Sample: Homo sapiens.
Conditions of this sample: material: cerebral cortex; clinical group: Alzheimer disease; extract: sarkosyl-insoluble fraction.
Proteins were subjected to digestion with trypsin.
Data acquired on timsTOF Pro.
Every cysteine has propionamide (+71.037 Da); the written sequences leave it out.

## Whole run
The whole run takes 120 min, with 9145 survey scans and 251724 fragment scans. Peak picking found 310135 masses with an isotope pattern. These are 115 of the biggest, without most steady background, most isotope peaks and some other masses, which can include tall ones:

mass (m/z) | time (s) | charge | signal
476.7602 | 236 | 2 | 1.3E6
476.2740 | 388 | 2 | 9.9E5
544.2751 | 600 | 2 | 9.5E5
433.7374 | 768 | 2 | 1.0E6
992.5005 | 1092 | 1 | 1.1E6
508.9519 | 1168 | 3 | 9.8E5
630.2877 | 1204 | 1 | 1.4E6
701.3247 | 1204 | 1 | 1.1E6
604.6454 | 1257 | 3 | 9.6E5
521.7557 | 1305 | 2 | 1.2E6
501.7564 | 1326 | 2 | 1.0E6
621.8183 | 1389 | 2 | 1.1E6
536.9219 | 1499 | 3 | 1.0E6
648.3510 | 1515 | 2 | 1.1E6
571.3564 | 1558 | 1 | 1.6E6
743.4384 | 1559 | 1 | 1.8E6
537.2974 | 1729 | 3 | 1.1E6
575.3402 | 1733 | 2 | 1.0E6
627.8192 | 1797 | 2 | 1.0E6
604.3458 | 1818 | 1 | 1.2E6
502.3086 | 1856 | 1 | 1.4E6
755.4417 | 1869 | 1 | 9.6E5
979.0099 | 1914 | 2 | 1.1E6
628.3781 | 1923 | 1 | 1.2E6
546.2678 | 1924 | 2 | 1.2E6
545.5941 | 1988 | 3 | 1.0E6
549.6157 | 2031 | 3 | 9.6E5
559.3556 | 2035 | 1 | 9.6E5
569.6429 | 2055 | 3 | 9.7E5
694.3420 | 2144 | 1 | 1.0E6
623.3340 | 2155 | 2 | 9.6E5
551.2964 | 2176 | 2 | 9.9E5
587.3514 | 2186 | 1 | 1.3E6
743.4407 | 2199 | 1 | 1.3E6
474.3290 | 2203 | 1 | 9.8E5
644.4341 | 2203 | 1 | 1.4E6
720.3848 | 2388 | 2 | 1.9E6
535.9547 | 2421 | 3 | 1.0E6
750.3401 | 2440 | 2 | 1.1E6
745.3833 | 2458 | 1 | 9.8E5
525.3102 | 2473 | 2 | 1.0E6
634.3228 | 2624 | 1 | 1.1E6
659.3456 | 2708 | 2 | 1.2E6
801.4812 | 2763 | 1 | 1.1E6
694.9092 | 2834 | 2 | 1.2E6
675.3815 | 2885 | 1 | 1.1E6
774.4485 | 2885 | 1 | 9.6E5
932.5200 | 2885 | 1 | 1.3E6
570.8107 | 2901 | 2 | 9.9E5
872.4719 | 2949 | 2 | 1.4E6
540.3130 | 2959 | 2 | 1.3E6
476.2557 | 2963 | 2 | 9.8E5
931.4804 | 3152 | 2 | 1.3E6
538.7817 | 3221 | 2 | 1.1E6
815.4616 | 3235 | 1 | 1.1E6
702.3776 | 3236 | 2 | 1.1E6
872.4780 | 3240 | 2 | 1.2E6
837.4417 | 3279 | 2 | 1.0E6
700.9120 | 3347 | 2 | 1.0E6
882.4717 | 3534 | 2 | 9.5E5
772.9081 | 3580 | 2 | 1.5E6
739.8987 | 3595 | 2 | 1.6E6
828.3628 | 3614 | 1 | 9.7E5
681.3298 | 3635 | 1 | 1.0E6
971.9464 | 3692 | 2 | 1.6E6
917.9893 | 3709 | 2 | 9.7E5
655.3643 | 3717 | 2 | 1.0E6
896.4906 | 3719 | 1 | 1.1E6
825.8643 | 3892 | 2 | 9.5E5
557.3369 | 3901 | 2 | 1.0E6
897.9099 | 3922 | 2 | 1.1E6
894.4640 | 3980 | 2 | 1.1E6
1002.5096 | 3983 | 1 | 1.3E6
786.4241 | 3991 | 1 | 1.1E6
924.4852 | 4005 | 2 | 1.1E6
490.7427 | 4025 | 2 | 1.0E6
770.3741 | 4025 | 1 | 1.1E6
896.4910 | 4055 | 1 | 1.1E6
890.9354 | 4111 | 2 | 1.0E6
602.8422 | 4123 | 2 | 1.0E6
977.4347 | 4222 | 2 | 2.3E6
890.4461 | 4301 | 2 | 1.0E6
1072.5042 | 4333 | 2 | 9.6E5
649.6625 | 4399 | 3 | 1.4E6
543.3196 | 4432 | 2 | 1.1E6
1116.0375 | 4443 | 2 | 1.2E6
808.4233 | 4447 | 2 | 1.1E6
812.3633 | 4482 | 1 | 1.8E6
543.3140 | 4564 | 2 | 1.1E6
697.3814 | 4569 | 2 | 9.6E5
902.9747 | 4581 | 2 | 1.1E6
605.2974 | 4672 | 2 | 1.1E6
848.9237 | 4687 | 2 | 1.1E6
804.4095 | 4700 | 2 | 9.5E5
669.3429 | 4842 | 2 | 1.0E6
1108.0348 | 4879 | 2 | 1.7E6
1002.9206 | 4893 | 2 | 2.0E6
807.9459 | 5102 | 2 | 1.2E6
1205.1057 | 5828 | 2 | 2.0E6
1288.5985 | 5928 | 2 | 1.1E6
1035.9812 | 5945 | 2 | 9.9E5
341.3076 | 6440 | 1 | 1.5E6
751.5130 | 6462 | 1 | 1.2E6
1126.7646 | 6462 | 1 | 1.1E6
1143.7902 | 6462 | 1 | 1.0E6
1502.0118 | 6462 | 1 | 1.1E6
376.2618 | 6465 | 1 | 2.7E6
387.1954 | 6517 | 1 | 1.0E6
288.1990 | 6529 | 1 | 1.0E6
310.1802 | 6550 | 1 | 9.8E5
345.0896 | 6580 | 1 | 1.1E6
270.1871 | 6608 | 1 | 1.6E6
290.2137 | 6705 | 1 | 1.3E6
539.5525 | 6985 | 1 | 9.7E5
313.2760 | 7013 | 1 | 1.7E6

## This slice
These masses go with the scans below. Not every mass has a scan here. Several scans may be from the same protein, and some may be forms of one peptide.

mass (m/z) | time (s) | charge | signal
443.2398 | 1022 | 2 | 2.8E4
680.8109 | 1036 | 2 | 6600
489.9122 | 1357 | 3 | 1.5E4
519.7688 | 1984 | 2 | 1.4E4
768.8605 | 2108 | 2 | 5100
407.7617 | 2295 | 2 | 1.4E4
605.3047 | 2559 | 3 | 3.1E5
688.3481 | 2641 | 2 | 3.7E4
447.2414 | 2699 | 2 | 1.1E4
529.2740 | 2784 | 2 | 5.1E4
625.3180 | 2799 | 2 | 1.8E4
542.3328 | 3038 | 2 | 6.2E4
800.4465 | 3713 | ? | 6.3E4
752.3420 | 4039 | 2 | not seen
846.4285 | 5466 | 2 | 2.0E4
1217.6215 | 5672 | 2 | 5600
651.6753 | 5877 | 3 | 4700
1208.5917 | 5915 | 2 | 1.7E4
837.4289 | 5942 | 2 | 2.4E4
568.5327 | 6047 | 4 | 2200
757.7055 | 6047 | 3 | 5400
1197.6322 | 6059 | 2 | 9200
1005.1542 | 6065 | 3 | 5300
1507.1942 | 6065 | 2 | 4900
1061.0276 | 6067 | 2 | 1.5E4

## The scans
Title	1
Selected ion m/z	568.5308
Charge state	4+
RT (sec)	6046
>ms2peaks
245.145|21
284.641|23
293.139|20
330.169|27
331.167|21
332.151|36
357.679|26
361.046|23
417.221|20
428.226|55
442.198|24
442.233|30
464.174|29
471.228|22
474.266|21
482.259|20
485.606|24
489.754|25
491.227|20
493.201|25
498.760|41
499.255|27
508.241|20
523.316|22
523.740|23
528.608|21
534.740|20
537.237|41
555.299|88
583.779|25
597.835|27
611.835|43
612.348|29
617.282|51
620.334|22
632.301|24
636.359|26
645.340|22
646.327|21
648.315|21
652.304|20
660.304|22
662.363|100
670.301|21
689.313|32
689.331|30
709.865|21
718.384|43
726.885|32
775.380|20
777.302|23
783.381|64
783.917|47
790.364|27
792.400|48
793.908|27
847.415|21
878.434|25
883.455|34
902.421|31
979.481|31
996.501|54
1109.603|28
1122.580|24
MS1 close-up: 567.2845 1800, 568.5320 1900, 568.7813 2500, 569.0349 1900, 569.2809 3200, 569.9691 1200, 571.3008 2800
Call: GSELETAMETLINVFHAHSGK
Estimated probability: 0.98
Interpreted peaks: 662.363 = y12^2+; 555.299 = y10^2+; 783.381 = y7; 428.226 = y4; 996.501 = y9; 617.282 = b6; 792.400 = y14^2+; 718.384 = y13-17^2+; 611.835 = y11^2+; 498.760 = y9^2+; 726.885 = y13^2+; 979.481 = y9-17; 1109.603 = y10; 330.169 = int. SEL; 499.255 = y5; 878.434 = y16^2+; 489.754 = y9-18^2+; 528.608 = y14^3+; 670.301 = b7-18

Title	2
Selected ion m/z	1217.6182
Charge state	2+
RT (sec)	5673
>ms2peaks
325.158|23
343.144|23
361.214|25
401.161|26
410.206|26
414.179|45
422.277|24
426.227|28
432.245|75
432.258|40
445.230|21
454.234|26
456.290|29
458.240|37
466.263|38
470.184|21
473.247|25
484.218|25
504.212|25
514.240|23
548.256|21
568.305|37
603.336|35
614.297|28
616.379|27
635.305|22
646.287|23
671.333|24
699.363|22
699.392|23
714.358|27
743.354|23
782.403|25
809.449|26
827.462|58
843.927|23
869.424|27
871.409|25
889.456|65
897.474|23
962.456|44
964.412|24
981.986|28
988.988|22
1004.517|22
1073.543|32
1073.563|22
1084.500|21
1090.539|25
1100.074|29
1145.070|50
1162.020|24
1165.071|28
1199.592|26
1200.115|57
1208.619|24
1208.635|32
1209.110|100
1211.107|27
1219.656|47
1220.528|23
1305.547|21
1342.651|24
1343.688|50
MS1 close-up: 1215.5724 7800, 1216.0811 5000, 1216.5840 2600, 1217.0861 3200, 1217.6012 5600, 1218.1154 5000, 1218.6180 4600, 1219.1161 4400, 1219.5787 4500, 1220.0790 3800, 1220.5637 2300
Call: ELLQTELSGFLDAQKDVDAVDK
Estimated probability: 0.60
Next best: something unlisted - 0.40
Interpreted peaks: 1209.110 = prec-17^2+; 432.245 = y4; 889.456 = y8; 827.462 = b7; 466.263 = b4-18; 568.305 = b5-17; 714.358 = b6; 809.449 = b7-18; 361.214 = y3; 1208.619 = prec-18^2+; 743.354 = y7-18; 897.474 = b8-17

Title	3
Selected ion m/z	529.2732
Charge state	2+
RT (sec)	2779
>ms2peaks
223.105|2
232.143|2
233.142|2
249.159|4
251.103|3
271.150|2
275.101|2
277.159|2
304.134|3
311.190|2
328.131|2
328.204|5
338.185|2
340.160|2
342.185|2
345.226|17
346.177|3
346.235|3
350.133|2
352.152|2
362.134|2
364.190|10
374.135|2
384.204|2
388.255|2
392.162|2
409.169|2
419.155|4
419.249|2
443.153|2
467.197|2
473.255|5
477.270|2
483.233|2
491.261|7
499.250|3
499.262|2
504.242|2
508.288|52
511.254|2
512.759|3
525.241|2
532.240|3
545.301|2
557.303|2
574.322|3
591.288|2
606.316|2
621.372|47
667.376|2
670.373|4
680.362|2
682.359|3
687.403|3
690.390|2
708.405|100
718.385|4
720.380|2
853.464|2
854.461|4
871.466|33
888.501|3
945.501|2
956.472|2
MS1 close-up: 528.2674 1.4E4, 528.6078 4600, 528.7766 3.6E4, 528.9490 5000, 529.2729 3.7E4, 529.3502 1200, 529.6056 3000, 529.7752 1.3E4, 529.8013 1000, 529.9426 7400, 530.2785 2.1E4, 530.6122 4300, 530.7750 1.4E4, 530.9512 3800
Call: GEYSLYIGR
Estimated probability: 0.99
Interpreted peaks: 708.405 = y6; 508.288 = y4; 621.372 = y5; 871.466 = y7; 345.226 = y3; 364.190 = int. YSL; 491.261 = y4-17; 328.204 = y3-17; 419.155 = b4-18; 532.240 = b5-18; 346.177 = int. YSL-18; 251.103 = int. YS; 690.390 = y6-18; 311.190 = y5^2+; 853.464 = y7-18; 477.270 = int. SLYI; 232.143 = y2; 350.133 = b3

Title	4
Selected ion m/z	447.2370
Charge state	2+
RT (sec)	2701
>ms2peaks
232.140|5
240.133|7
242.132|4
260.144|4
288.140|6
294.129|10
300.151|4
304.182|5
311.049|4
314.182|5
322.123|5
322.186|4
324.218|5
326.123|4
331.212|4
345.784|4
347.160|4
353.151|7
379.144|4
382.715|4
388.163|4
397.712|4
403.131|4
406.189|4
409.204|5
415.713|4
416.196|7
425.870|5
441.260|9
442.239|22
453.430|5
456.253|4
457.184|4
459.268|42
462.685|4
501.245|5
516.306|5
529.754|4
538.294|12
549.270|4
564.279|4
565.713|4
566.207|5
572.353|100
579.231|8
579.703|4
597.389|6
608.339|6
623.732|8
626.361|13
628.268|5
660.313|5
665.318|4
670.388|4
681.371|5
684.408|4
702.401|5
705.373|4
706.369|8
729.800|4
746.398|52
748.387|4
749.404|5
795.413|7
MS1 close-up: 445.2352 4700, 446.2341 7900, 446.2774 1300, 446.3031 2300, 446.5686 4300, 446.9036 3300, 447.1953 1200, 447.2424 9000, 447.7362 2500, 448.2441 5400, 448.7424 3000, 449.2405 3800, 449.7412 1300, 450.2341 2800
Call: FCIQVGR
Estimated probability: 0.99
Interpreted peaks: 572.353 = y5; 746.398 = y6; 459.268 = y4; 442.239 = y4-17; 294.129 = a2; 441.260 = y4-18; 416.196 = int. CIQ; 288.140 = int. CI; 232.140 = y2; 314.182 = y3-17; 322.123 = b2; 331.212 = y3; 260.144 = int. CI-28

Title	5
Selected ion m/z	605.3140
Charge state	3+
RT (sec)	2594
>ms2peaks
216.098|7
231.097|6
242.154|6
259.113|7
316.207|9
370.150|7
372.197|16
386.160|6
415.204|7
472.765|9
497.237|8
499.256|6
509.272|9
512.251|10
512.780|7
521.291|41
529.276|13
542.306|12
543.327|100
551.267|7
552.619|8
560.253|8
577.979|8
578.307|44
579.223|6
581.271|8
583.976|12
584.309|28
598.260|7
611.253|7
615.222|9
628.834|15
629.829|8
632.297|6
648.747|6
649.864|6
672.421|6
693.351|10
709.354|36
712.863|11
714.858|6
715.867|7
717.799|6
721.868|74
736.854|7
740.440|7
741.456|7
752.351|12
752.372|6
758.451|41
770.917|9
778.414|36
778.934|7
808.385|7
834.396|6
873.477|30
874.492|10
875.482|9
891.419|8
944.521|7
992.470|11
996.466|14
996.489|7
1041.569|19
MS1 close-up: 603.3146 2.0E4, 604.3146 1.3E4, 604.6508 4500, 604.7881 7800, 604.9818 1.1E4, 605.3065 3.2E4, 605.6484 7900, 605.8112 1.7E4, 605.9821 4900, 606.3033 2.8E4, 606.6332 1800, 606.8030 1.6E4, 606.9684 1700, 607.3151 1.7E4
Call: [Formyl]-VMLGETNPADSKPGTIR
Estimated probability: 0.85
Next best: something unlisted - 0.15
Interpreted peaks: 543.327 = y5; 721.868 = y14^2+; 578.307 = y11^2+; 758.451 = y7; 521.291 = y10^2+; 778.414 = y15^2+; 873.477 = y8; 1041.569 = y10; 372.197 = b3; 628.834 = y12^2+; 712.863 = y14-18^2+; 693.351 = y13^2+; 472.765 = y9^2+; 216.098 = int. TN; 740.440 = y7-18; 944.521 = y9; 259.113 = b2; 512.780 = y10-17^2+; 499.256 = int. PADSK; 231.097 = int. ET

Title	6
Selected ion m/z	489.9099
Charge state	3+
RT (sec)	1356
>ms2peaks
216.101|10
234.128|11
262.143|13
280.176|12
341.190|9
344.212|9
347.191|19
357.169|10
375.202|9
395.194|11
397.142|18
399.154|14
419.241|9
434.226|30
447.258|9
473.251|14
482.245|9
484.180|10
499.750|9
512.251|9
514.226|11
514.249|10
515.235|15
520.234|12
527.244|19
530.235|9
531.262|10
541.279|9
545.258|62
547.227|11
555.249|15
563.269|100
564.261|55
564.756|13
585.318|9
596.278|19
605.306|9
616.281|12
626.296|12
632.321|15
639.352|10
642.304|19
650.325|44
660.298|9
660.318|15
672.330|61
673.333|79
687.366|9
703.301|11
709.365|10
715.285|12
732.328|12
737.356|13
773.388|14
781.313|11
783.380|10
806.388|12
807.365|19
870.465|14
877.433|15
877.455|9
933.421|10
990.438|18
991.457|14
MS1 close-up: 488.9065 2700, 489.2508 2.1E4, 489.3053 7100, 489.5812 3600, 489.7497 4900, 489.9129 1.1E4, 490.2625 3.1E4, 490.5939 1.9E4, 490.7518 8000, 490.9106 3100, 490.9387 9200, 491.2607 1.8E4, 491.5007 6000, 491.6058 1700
Call: NIIHGSDSVE[Dehydrated]SAEK
Estimated probability: 0.60
Next best: NIIHGSDS[Dehydrated]VESAEK - 0.25; something unlisted - 0.15
Interpreted peaks, taking the likeliest candidate: 545.258 = y5; 564.261 = y11^2+; 434.226 = y4; 347.191 = y3; 807.365 = b8-17; 527.244 = y5-18; 990.438 = y10; 555.249 = y11-18^2+; 399.154 = int. E[Dehydrated]SAE; 737.356 = b7; 806.388 = b8-18; 709.365 = a7; 933.421 = y9; 605.306 = b6-17

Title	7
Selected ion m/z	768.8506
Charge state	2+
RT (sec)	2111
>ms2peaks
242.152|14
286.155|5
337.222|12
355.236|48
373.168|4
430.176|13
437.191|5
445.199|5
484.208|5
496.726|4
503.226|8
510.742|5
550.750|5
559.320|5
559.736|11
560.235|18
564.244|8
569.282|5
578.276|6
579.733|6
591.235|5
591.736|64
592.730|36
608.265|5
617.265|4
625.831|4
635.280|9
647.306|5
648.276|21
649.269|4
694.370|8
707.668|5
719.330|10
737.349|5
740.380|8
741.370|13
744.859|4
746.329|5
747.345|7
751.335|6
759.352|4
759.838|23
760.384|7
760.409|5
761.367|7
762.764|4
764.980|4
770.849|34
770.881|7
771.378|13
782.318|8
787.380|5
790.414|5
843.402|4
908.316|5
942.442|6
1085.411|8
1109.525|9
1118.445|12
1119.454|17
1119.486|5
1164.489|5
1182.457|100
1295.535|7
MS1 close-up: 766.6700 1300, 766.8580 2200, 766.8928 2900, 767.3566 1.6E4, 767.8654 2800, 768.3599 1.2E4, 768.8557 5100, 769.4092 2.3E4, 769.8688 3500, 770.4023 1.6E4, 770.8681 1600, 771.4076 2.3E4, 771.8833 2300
Call: QLLPCEM[Oxidation]ACNEK
Estimated probability: 0.99
Interpreted peaks: 1182.457 = y9; 591.736 = y9^2+; 355.236 = b3; 759.838 = prec-18^2+; 648.276 = y10^2+; 242.152 = b2; 337.222 = b3-18; 559.736 = y9-64^2+; 635.280 = y5; 782.318 = y6; 1085.411 = y8; 564.244 = y4; 1295.535 = y10; 617.265 = y5-18; 373.168 = y3-17

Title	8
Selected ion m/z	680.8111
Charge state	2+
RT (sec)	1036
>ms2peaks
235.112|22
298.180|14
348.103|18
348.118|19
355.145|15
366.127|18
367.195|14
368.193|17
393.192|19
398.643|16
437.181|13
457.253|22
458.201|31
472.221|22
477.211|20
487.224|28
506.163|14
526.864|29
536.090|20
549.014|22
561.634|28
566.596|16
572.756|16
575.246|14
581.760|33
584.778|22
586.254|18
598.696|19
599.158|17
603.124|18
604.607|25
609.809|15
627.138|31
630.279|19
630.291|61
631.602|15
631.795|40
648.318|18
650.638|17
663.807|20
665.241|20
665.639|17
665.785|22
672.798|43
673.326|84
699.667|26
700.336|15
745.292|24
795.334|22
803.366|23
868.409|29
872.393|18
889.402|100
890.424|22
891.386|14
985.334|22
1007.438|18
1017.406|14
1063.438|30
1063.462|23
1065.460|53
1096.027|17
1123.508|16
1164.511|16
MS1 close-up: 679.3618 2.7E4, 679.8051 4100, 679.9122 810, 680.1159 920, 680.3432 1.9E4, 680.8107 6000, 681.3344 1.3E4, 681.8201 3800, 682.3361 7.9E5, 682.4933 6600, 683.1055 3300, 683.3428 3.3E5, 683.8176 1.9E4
Call: TPVCSEDQGPTR
Estimated probability: 0.90
Interpreted peaks: 889.402 = y8; 673.326 = y6; 630.291 = y11^2+; 581.760 = y10^2+; 1063.438 = y9; 472.221 = b4; 572.756 = y10-18^2+; 298.180 = b3

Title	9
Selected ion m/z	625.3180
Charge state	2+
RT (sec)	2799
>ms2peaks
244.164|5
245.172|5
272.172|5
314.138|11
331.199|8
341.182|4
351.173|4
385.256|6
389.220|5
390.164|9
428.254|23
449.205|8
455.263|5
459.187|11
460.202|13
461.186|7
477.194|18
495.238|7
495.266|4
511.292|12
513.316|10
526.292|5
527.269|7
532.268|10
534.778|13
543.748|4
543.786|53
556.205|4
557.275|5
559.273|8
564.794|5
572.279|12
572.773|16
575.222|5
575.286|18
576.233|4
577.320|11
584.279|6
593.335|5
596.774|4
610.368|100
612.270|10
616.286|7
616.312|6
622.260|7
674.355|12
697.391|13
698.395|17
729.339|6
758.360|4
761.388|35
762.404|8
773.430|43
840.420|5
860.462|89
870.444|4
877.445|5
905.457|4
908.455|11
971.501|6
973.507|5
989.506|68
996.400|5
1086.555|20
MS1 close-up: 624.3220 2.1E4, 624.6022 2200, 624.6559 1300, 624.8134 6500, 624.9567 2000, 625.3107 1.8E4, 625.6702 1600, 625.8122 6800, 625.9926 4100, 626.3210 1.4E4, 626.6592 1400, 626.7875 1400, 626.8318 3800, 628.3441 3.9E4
Call: YPESYPQLPR
Estimated probability: 0.99
Interpreted peaks: 610.368 = y5; 860.462 = y7; 989.506 = y8; 543.786 = y9^2+; 773.430 = y6; 1086.555 = y9; 477.194 = b4; 534.778 = y9-18^2+; 459.187 = b4-18; 513.316 = y4; 390.164 = b3; 449.205 = a4; 622.260 = b5-18; 971.501 = y8-18; 385.256 = y3; 616.312 = prec-18^2+; 593.335 = y5-17; 272.172 = y2

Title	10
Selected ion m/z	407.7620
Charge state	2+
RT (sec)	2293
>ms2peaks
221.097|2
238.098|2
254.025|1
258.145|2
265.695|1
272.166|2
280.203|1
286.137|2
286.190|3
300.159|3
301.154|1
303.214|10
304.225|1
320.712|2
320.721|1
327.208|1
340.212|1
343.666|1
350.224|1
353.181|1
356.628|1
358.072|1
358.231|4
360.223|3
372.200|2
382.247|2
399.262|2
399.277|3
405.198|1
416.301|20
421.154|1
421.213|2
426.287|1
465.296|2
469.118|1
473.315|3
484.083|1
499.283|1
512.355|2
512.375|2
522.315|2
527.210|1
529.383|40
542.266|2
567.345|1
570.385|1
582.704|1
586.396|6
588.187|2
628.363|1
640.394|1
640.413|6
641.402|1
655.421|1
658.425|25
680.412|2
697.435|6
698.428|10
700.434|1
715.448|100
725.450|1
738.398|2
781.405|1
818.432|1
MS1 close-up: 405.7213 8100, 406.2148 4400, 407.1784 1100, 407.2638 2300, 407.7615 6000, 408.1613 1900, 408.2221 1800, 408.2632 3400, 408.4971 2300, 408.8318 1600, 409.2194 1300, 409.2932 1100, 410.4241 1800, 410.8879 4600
Call: VGEIIKR
Estimated probability: 0.99
Interpreted peaks: 715.448 = y6; 529.383 = y4; 658.425 = y5; 416.301 = y3; 698.428 = y6-17; 303.214 = y2; 640.413 = y5-18; 697.435 = y6-18; 358.231 = y6^2+; 286.190 = y2-17; 399.277 = y3-17; 320.712 = y5-18^2+; 512.355 = y4-17; 258.145 = a3; 286.137 = b3; 641.402 = y5-17; 640.394 = b6

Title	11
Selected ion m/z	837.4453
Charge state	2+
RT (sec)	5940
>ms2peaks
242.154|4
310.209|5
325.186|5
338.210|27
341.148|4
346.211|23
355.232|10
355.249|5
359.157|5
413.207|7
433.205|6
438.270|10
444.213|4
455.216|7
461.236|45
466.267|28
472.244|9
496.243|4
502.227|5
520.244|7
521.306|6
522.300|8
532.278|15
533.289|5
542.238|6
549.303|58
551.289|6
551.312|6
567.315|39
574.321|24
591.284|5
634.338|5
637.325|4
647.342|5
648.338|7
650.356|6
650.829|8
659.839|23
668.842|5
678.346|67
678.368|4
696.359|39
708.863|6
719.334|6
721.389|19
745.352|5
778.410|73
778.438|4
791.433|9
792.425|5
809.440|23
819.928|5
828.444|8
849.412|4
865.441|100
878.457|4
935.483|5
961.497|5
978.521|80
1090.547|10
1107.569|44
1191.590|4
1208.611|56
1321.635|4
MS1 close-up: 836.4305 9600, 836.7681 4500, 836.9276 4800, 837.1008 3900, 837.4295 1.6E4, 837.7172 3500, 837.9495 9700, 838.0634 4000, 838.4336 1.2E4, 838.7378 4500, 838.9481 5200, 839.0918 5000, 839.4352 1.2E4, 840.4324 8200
Call: [Glu->pyro-Glu]-ELLQTELSGFLDAQK
Estimated probability: 0.75
Next best: something unlisted - 0.25
Interpreted peaks: 865.441 = y8; 978.521 = y9; 778.410 = y7; 678.346 = b6-18; 549.303 = b5-18; 1208.611 = y11; 461.236 = y4; 1107.569 = y10; 567.315 = b5; 696.359 = b6; 466.267 = b4; 338.210 = b3; 574.321 = y5; 659.839 = y12-18^2+; 346.211 = y3; 809.440 = b7; 721.389 = y6; 1090.547 = y10-17; 438.270 = a4; 355.232 = int. LLQ; 472.244 = int. LQTE; 791.433 = b7-18; 828.444 = prec-18^2+; 935.483 = b9-18; 359.157 = int. QTE; 961.497 = y9-17; 668.842 = y12^2+; 878.457 = b8-18; 1191.590 = y11-17; 341.148 = int. QTE-18; 444.213 = y4-17

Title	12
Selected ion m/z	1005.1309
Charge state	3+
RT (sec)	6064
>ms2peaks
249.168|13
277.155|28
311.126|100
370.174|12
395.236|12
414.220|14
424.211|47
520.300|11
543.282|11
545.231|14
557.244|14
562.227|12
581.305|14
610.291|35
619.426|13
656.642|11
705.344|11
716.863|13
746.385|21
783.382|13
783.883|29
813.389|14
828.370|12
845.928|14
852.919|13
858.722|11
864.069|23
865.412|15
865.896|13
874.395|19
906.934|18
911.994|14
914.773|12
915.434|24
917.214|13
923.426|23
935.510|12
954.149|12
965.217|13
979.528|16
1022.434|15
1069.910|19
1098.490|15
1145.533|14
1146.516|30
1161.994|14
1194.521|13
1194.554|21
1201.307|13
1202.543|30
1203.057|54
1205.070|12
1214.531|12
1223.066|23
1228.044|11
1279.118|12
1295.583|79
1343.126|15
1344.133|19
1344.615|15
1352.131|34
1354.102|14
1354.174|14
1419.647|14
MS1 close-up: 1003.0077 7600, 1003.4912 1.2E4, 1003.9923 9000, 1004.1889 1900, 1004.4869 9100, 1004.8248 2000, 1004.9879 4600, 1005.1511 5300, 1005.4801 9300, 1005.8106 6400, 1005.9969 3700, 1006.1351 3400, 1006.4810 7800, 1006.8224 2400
Call: EIGLWFHPEELVDYTSCAQNWIYE
Estimated probability: 0.90
Interpreted peaks: 311.126 = y2; 1295.583 = b21^2+; 424.211 = y3; 610.291 = y4; 1352.131 = b22^2+; 1202.543 = b20^2+; 915.434 = b15^2+; 923.426 = y7; 746.385 = b6; 1343.126 = b22-18^2+; 1145.533 = b19^2+; 581.305 = b5-18; 716.863 = b12-18^2+; 783.382 = b13^2+; 395.236 = b4-18

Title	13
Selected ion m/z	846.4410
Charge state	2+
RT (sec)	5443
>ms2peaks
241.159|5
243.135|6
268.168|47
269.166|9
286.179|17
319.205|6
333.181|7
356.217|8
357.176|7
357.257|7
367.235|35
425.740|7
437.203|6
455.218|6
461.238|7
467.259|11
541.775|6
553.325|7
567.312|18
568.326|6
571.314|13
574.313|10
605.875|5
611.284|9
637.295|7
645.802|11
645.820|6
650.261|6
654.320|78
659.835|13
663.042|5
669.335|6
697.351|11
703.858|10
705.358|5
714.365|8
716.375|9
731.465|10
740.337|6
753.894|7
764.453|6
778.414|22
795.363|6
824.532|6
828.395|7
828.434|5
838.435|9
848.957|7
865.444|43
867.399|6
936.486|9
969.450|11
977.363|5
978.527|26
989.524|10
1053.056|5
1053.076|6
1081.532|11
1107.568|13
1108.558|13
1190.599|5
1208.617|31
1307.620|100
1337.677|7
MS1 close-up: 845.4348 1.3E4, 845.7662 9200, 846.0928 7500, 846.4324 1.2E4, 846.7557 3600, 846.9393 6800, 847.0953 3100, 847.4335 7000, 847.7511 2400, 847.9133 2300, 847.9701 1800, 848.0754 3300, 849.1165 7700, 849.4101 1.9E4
Call: ELLQTELSGFLDAQK
Estimated probability: 0.99
Interpreted peaks: 865.444 = y8; 1208.617 = y11; 978.527 = y9; 778.414 = y7; 567.312 = b5-18; 659.835 = y12-18^2+; 1107.568 = y10; 467.259 = b4-17; 697.351 = b6-17; 574.313 = y5; 716.375 = y13-18^2+; 356.217 = b3; 714.365 = b6; 461.238 = y4; 243.135 = b2; 1190.599 = y11-18

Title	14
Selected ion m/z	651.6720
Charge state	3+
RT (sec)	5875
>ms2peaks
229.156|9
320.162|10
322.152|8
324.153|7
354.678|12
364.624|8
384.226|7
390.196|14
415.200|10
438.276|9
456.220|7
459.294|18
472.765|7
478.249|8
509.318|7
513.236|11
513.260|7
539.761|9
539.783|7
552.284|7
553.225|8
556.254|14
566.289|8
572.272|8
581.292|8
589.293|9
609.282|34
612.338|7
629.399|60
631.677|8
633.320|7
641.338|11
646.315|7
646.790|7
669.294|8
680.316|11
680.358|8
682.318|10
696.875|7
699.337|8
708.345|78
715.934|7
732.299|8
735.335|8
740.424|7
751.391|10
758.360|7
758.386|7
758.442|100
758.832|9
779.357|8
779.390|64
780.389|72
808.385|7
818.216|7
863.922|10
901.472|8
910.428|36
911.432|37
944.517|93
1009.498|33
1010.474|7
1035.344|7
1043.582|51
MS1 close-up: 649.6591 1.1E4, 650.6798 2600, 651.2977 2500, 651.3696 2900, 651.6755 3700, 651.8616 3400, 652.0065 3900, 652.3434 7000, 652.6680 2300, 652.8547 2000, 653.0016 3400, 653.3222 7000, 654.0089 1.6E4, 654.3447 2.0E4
Call: MHSGPVVAMVWEGLNVVK
Estimated probability: 0.90
Interpreted peaks: 758.442 = y7; 944.517 = y8; 708.345 = b7; 779.390 = b8; 629.399 = y6; 1043.582 = y9; 911.432 = b9 isotope; 910.428 = b9; 609.282 = b6; 1009.498 = b10; 459.294 = y4; 390.196 = b8^2+; 354.678 = b7^2+; 415.200 = int. VWE; 751.391 = a8; 682.318 = b13-18^2+; 229.156 = y2-17; 589.293 = b11-18^2+; 680.358 = a7; 384.226 = int. GLNV; 472.765 = y8^2+; 740.424 = y7-18

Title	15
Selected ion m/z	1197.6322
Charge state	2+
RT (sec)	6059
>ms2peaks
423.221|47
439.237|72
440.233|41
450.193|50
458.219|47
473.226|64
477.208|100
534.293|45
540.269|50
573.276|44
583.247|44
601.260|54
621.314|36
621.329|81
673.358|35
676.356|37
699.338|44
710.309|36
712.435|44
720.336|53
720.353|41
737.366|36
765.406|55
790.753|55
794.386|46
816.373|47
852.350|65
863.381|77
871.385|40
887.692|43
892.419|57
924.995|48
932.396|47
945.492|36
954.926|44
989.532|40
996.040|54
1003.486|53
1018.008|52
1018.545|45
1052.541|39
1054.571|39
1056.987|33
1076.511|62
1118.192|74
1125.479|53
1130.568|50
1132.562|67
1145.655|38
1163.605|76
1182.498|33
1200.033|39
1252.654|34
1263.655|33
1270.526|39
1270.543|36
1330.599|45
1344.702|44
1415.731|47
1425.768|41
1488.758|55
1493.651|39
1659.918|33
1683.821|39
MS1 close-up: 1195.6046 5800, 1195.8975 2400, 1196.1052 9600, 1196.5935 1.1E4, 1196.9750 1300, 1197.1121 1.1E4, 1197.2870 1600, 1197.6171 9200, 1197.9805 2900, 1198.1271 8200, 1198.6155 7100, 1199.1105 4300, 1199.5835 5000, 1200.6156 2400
Call: NFTNLFGQPLVCLLSPTAYPK
Estimated probability: 0.90
Interpreted peaks: 477.208 = b4; 1163.605 = y10; 1132.562 = b10; 720.336 = b6-17; 794.386 = b7; 573.276 = b5-17; 676.356 = y6; 737.366 = b6

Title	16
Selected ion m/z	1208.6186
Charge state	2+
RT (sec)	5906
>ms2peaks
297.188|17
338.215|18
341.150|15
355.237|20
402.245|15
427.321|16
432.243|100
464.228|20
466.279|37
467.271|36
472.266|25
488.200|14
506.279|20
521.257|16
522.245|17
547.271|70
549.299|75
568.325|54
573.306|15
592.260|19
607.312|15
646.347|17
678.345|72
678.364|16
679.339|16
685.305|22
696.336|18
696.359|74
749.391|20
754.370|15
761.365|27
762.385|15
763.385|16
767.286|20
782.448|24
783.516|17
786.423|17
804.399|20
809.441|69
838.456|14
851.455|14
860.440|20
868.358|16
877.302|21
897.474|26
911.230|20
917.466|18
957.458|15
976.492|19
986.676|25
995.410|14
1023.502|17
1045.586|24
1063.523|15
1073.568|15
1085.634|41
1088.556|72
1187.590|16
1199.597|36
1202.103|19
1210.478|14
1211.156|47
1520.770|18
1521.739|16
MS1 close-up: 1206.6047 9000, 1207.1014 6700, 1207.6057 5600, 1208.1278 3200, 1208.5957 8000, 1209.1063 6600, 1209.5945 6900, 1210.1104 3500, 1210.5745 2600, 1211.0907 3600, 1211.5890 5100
Call: [Glu->pyro-Glu]-ELLQTELSGFLDAQKDVDAVDK
Estimated probability: 0.40
Next best: something unlisted - 0.60
Interpreted peaks: 432.243 = y4; 549.299 = b5-18; 696.359 = b6; 1088.556 = y10; 678.345 = b6-18; 547.271 = y5; 809.441 = b7; 1199.597 = prec-18^2+; 761.365 = y7; 804.399 = y15^2+; 355.237 = int. LLQ; 1520.770 = y14; 646.347 = y6; 679.339 = b6-17

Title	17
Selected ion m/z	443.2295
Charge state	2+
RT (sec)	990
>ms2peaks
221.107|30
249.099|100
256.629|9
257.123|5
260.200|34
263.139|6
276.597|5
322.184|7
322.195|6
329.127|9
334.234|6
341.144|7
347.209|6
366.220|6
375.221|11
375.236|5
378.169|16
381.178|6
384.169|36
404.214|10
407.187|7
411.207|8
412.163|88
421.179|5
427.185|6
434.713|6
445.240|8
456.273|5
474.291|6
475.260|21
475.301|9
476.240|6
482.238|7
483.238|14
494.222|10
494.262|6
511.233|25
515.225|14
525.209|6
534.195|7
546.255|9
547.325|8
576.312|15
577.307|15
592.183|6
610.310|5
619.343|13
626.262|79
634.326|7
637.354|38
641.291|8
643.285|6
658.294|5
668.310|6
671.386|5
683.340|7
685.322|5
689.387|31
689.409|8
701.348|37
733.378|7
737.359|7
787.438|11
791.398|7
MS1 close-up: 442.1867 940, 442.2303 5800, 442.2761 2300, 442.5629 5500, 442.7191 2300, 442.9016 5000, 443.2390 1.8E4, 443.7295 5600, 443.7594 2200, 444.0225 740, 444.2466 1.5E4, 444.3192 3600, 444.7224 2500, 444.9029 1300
Call: no peptide assigned

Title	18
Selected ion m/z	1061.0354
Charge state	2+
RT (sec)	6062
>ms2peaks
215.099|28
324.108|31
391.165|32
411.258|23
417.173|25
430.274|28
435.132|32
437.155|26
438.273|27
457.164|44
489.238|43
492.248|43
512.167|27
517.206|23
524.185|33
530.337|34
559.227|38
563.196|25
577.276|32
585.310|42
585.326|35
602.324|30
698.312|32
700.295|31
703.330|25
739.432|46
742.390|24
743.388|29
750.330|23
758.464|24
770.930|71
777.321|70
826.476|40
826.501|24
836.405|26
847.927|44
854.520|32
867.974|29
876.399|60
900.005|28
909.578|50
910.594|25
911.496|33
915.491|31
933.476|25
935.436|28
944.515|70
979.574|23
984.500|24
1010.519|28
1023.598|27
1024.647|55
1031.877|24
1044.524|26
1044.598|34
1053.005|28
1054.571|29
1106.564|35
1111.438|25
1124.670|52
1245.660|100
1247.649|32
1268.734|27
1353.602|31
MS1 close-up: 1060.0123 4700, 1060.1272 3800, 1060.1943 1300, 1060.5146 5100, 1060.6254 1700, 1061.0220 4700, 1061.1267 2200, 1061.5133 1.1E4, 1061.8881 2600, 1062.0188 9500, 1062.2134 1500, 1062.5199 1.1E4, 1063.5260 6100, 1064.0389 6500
Call: [Formyl]-YMNSGPVVAMVWEGLNVVK
Estimated probability: 0.40
Next best: something unlisted - 0.60
Interpreted peaks: 1245.660 = y11; 770.930 = y14^2+; 777.321 = b7; 944.515 = y8; 876.399 = b8; 524.185 = b4; 437.155 = b3; 563.196 = b5-18

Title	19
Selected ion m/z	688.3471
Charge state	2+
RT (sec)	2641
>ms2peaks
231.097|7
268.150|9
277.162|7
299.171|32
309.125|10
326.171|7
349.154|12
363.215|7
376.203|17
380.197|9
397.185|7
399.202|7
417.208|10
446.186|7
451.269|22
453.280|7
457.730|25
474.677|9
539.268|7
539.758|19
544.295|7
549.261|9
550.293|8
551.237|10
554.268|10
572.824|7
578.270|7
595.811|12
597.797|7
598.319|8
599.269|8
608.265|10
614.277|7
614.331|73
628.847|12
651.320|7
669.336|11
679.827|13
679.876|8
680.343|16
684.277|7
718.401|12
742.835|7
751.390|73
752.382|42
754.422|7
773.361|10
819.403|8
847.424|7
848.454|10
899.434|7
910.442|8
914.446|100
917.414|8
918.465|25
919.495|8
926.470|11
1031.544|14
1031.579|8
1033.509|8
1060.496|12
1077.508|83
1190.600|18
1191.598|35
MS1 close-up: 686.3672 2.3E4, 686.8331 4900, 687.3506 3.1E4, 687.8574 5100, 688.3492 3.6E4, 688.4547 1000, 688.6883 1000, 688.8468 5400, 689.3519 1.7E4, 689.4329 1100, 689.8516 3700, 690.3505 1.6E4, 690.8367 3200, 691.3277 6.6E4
Call: GQLYYHYYLR
Estimated probability: 0.99
Interpreted peaks: 914.446 = y6; 1077.508 = y7; 614.331 = y4; 751.390 = y5; 299.171 = b3; 457.730 = y6^2+; 451.269 = y3; 1190.600 = y8; 376.203 = y5^2+; 679.827 = prec-17^2+; 595.811 = y8^2+; 1060.496 = y7-17; 608.265 = b5-17; 539.268 = y7^2+; 651.320 = y9-17^2+

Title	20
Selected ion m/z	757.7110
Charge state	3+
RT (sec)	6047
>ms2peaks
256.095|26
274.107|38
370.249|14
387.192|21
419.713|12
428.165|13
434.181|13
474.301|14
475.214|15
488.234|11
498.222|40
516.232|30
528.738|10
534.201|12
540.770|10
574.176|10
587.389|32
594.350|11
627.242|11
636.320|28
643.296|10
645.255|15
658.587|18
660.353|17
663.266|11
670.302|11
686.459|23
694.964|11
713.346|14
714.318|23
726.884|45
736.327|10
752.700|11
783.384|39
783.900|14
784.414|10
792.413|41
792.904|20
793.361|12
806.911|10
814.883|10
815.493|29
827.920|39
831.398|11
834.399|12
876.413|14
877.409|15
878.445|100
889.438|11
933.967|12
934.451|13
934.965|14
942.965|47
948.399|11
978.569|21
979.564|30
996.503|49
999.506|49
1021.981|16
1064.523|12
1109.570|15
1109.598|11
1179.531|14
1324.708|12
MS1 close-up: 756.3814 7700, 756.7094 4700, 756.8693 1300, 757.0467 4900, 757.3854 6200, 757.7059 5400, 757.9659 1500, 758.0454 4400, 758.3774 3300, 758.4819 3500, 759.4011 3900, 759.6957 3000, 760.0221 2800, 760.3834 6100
Same neutral mass as scan 1, at another charge and at about the same time. Recurring here: scan 1's y7, y9, y10, y13^2+, y14^2+ and y16^2+.
Call: GSELETAMETLINVFHAHSGK
Estimated probability: 0.99
Interpreted peaks: 878.445 = y16^2+; 999.506 = y18^2+; 996.503 = y9; 942.965 = y17^2+; 726.884 = y13^2+; 792.413 = y14^2+; 498.222 = b5-18; 827.920 = y15^2+; 783.384 = y7; 274.107 = b3; 516.232 = b5; 636.320 = y6; 256.095 = b3-18; 387.192 = b4; 783.900 = y14-17^2+; 934.451 = y17-17^2+; 933.967 = y17-18^2+; 488.234 = a5; 948.399 = b9; 1109.598 = y10; 670.302 = b7-18

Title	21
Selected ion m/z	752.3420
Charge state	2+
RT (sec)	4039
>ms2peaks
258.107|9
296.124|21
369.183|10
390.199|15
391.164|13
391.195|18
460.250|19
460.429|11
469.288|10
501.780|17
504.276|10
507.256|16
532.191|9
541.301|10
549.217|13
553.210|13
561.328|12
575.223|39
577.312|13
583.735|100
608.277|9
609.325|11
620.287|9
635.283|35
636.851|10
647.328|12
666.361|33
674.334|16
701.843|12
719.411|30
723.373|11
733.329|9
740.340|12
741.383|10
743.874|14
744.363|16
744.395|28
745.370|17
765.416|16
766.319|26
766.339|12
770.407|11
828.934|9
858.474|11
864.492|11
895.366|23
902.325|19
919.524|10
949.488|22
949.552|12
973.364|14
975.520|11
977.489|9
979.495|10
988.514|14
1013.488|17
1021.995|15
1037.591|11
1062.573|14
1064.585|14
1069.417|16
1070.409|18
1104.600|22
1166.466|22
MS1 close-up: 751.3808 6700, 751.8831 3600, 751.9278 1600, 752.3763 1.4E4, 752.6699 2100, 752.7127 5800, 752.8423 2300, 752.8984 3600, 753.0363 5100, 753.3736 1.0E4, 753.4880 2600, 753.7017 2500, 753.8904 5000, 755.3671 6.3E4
Call: [Gln->pyro-Glu]-QLLPCEMACNEK
Estimated probability: 0.99
Interpreted peaks: 583.735 = y9^2+; 575.223 = y9-17^2+; 635.283 = y5; 766.319 = y6; 895.366 = y7; 1166.466 = y9; 1069.417 = y8; 390.199 = y3; 532.191 = int. PCEM

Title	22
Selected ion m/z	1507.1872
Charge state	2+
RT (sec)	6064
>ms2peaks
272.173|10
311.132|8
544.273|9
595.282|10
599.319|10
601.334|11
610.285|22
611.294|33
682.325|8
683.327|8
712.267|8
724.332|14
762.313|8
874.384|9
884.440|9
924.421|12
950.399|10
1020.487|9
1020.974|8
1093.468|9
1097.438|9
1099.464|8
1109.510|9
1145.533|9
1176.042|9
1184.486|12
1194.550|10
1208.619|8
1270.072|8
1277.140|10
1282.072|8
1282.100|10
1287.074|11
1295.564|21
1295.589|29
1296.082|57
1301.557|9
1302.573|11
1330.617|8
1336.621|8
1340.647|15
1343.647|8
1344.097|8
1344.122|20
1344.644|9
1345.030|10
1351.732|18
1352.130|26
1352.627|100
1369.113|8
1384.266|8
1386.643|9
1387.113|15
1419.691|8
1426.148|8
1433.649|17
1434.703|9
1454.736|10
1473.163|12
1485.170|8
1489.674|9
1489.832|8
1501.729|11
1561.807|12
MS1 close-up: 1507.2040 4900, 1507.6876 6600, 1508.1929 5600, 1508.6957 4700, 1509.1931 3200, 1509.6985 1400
The same neutral mass as scan 12, at another charge and at about the same time. The peaks in common include that scan's b19^2+, b21^2+, b22^2+ and y4.
Call: EIGLWFHPEELVDYTSCAQNWIYE
Estimated probability: 0.90
Interpreted peaks: 1296.082 = b21^2+ isotope; 1295.589 = b21^2+; 1352.130 = b22^2+; 610.285 = y4; 1433.649 = b23^2+; 724.332 = y5; 1184.486 = y9; 1287.074 = b21-17^2+; 599.319 = b5; 1145.533 = b19^2+

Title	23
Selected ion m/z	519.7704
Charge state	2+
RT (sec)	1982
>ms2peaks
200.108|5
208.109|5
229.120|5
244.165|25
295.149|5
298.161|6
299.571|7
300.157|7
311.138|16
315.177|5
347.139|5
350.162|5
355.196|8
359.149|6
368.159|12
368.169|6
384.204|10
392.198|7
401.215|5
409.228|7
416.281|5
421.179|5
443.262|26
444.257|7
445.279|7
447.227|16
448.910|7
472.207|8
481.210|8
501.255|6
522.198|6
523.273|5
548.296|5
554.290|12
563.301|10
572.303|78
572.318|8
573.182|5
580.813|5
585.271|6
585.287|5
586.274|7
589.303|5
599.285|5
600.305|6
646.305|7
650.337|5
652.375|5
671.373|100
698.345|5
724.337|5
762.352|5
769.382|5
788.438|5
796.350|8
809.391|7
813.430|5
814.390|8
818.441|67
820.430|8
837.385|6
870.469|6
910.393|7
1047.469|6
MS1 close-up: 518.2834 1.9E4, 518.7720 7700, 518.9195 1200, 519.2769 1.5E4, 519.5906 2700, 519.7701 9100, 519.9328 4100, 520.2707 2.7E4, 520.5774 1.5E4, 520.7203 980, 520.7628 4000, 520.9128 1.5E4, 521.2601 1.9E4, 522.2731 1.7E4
Call: GYFVEAQPK
Estimated probability: 0.99
Interpreted peaks: 671.373 = y6; 572.303 = y5; 818.441 = y7; 443.262 = y4; 244.165 = y2; 311.138 = int. YF; 447.227 = int. FVEA; 554.290 = y5-18; 368.159 = b3; 355.196 = y3-17; 300.157 = int. VEA; 401.215 = y7-17^2+; 229.120 = int. VE

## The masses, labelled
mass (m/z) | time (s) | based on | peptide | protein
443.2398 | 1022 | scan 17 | unlabelled | -
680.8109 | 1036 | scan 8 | TPVCSEDQGPTR | TBC1D2B
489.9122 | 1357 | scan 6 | NIIHGSDSVE[Dehydrated]SAEK (site uncertain) | NME1
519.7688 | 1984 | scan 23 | GYFVEAQPK | APCS
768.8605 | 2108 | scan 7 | QLLPCEM[Oxidation]ACNEK | NANS
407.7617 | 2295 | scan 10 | VGEIIKR | NME1 (or a close relative)
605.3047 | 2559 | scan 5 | [Formyl]-VMLGETNPADSKPGTIR | NME1 (or a close relative)
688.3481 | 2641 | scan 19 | GQLYYHYYLR | SCAI
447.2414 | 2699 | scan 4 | FCIQVGR | NME1 (or a close relative)
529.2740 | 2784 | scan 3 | GEYSLYIGR | APCS
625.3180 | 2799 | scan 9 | YPESYPQLPR | SCAI
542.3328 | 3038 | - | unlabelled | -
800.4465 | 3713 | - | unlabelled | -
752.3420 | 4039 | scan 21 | [Gln->pyro-Glu]-QLLPCEMACNEK | NANS
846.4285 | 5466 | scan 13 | ELLQTELSGFLDAQK | S100A1
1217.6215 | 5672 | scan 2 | ELLQTELSGFLDAQKDVDAVDK (uncertain) | S100A1, if the peptide is right
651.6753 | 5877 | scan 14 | MHSGPVVAMVWEGLNVVK | NME1 (or a close relative)
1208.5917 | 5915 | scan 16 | [Glu->pyro-Glu]-ELLQTELSGFLDAQKDVDAVDK (only a guess) | S100A1, if the peptide is right
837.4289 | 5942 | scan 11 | [Glu->pyro-Glu]-ELLQTELSGFLDAQK (uncertain) | S100A1, if the peptide is right
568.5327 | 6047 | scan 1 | GSELETAMETLINVFHAHSGK | S100A1
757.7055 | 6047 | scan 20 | GSELETAMETLINVFHAHSGK | S100A1
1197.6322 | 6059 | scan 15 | NFTNLFGQPLVCLLSPTAYPK | SCAI
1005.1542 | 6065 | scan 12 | EIGLWFHPEELVDYTSCAQNWIYE | NME1
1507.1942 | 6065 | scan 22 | EIGLWFHPEELVDYTSCAQNWIYE | NME1
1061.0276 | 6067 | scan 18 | [Formyl]-YMNSGPVVAMVWEGLNVVK (only a guess) | a variant or close relative of NME1, if the peptide is right

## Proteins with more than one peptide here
- Scans 1, 13 and 20: 2 peptides of Protein S100-A1 (S100A1, P23297). These scans cover residues 2-22 and 36-50 of its 94 residues. Scans 2, 11 and 16 may belong here too.
- Scans 3 and 23: 2 peptides of Serum amyloid P-component (APCS, P02743). These scans cover residues 88-96 and 141-149 of its 223 residues.
- Scans 4, 5, 6, 10, 12, 14 and 22: 6 peptides of Nucleoside diphosphate kinase A (NME1, P15531). These scans cover residues 21-27, 68-85, 89-105 and 108-152 of its 152 residues. 4 of the peptides could also come from a close relative. Scan 18 may belong here too.
- Scans 9, 15 and 19: 3 peptides of Protein SCAI (SCAI, Q8N9R8). These scans cover residues 131-140, 443-463 and 563-572 of its 606 residues.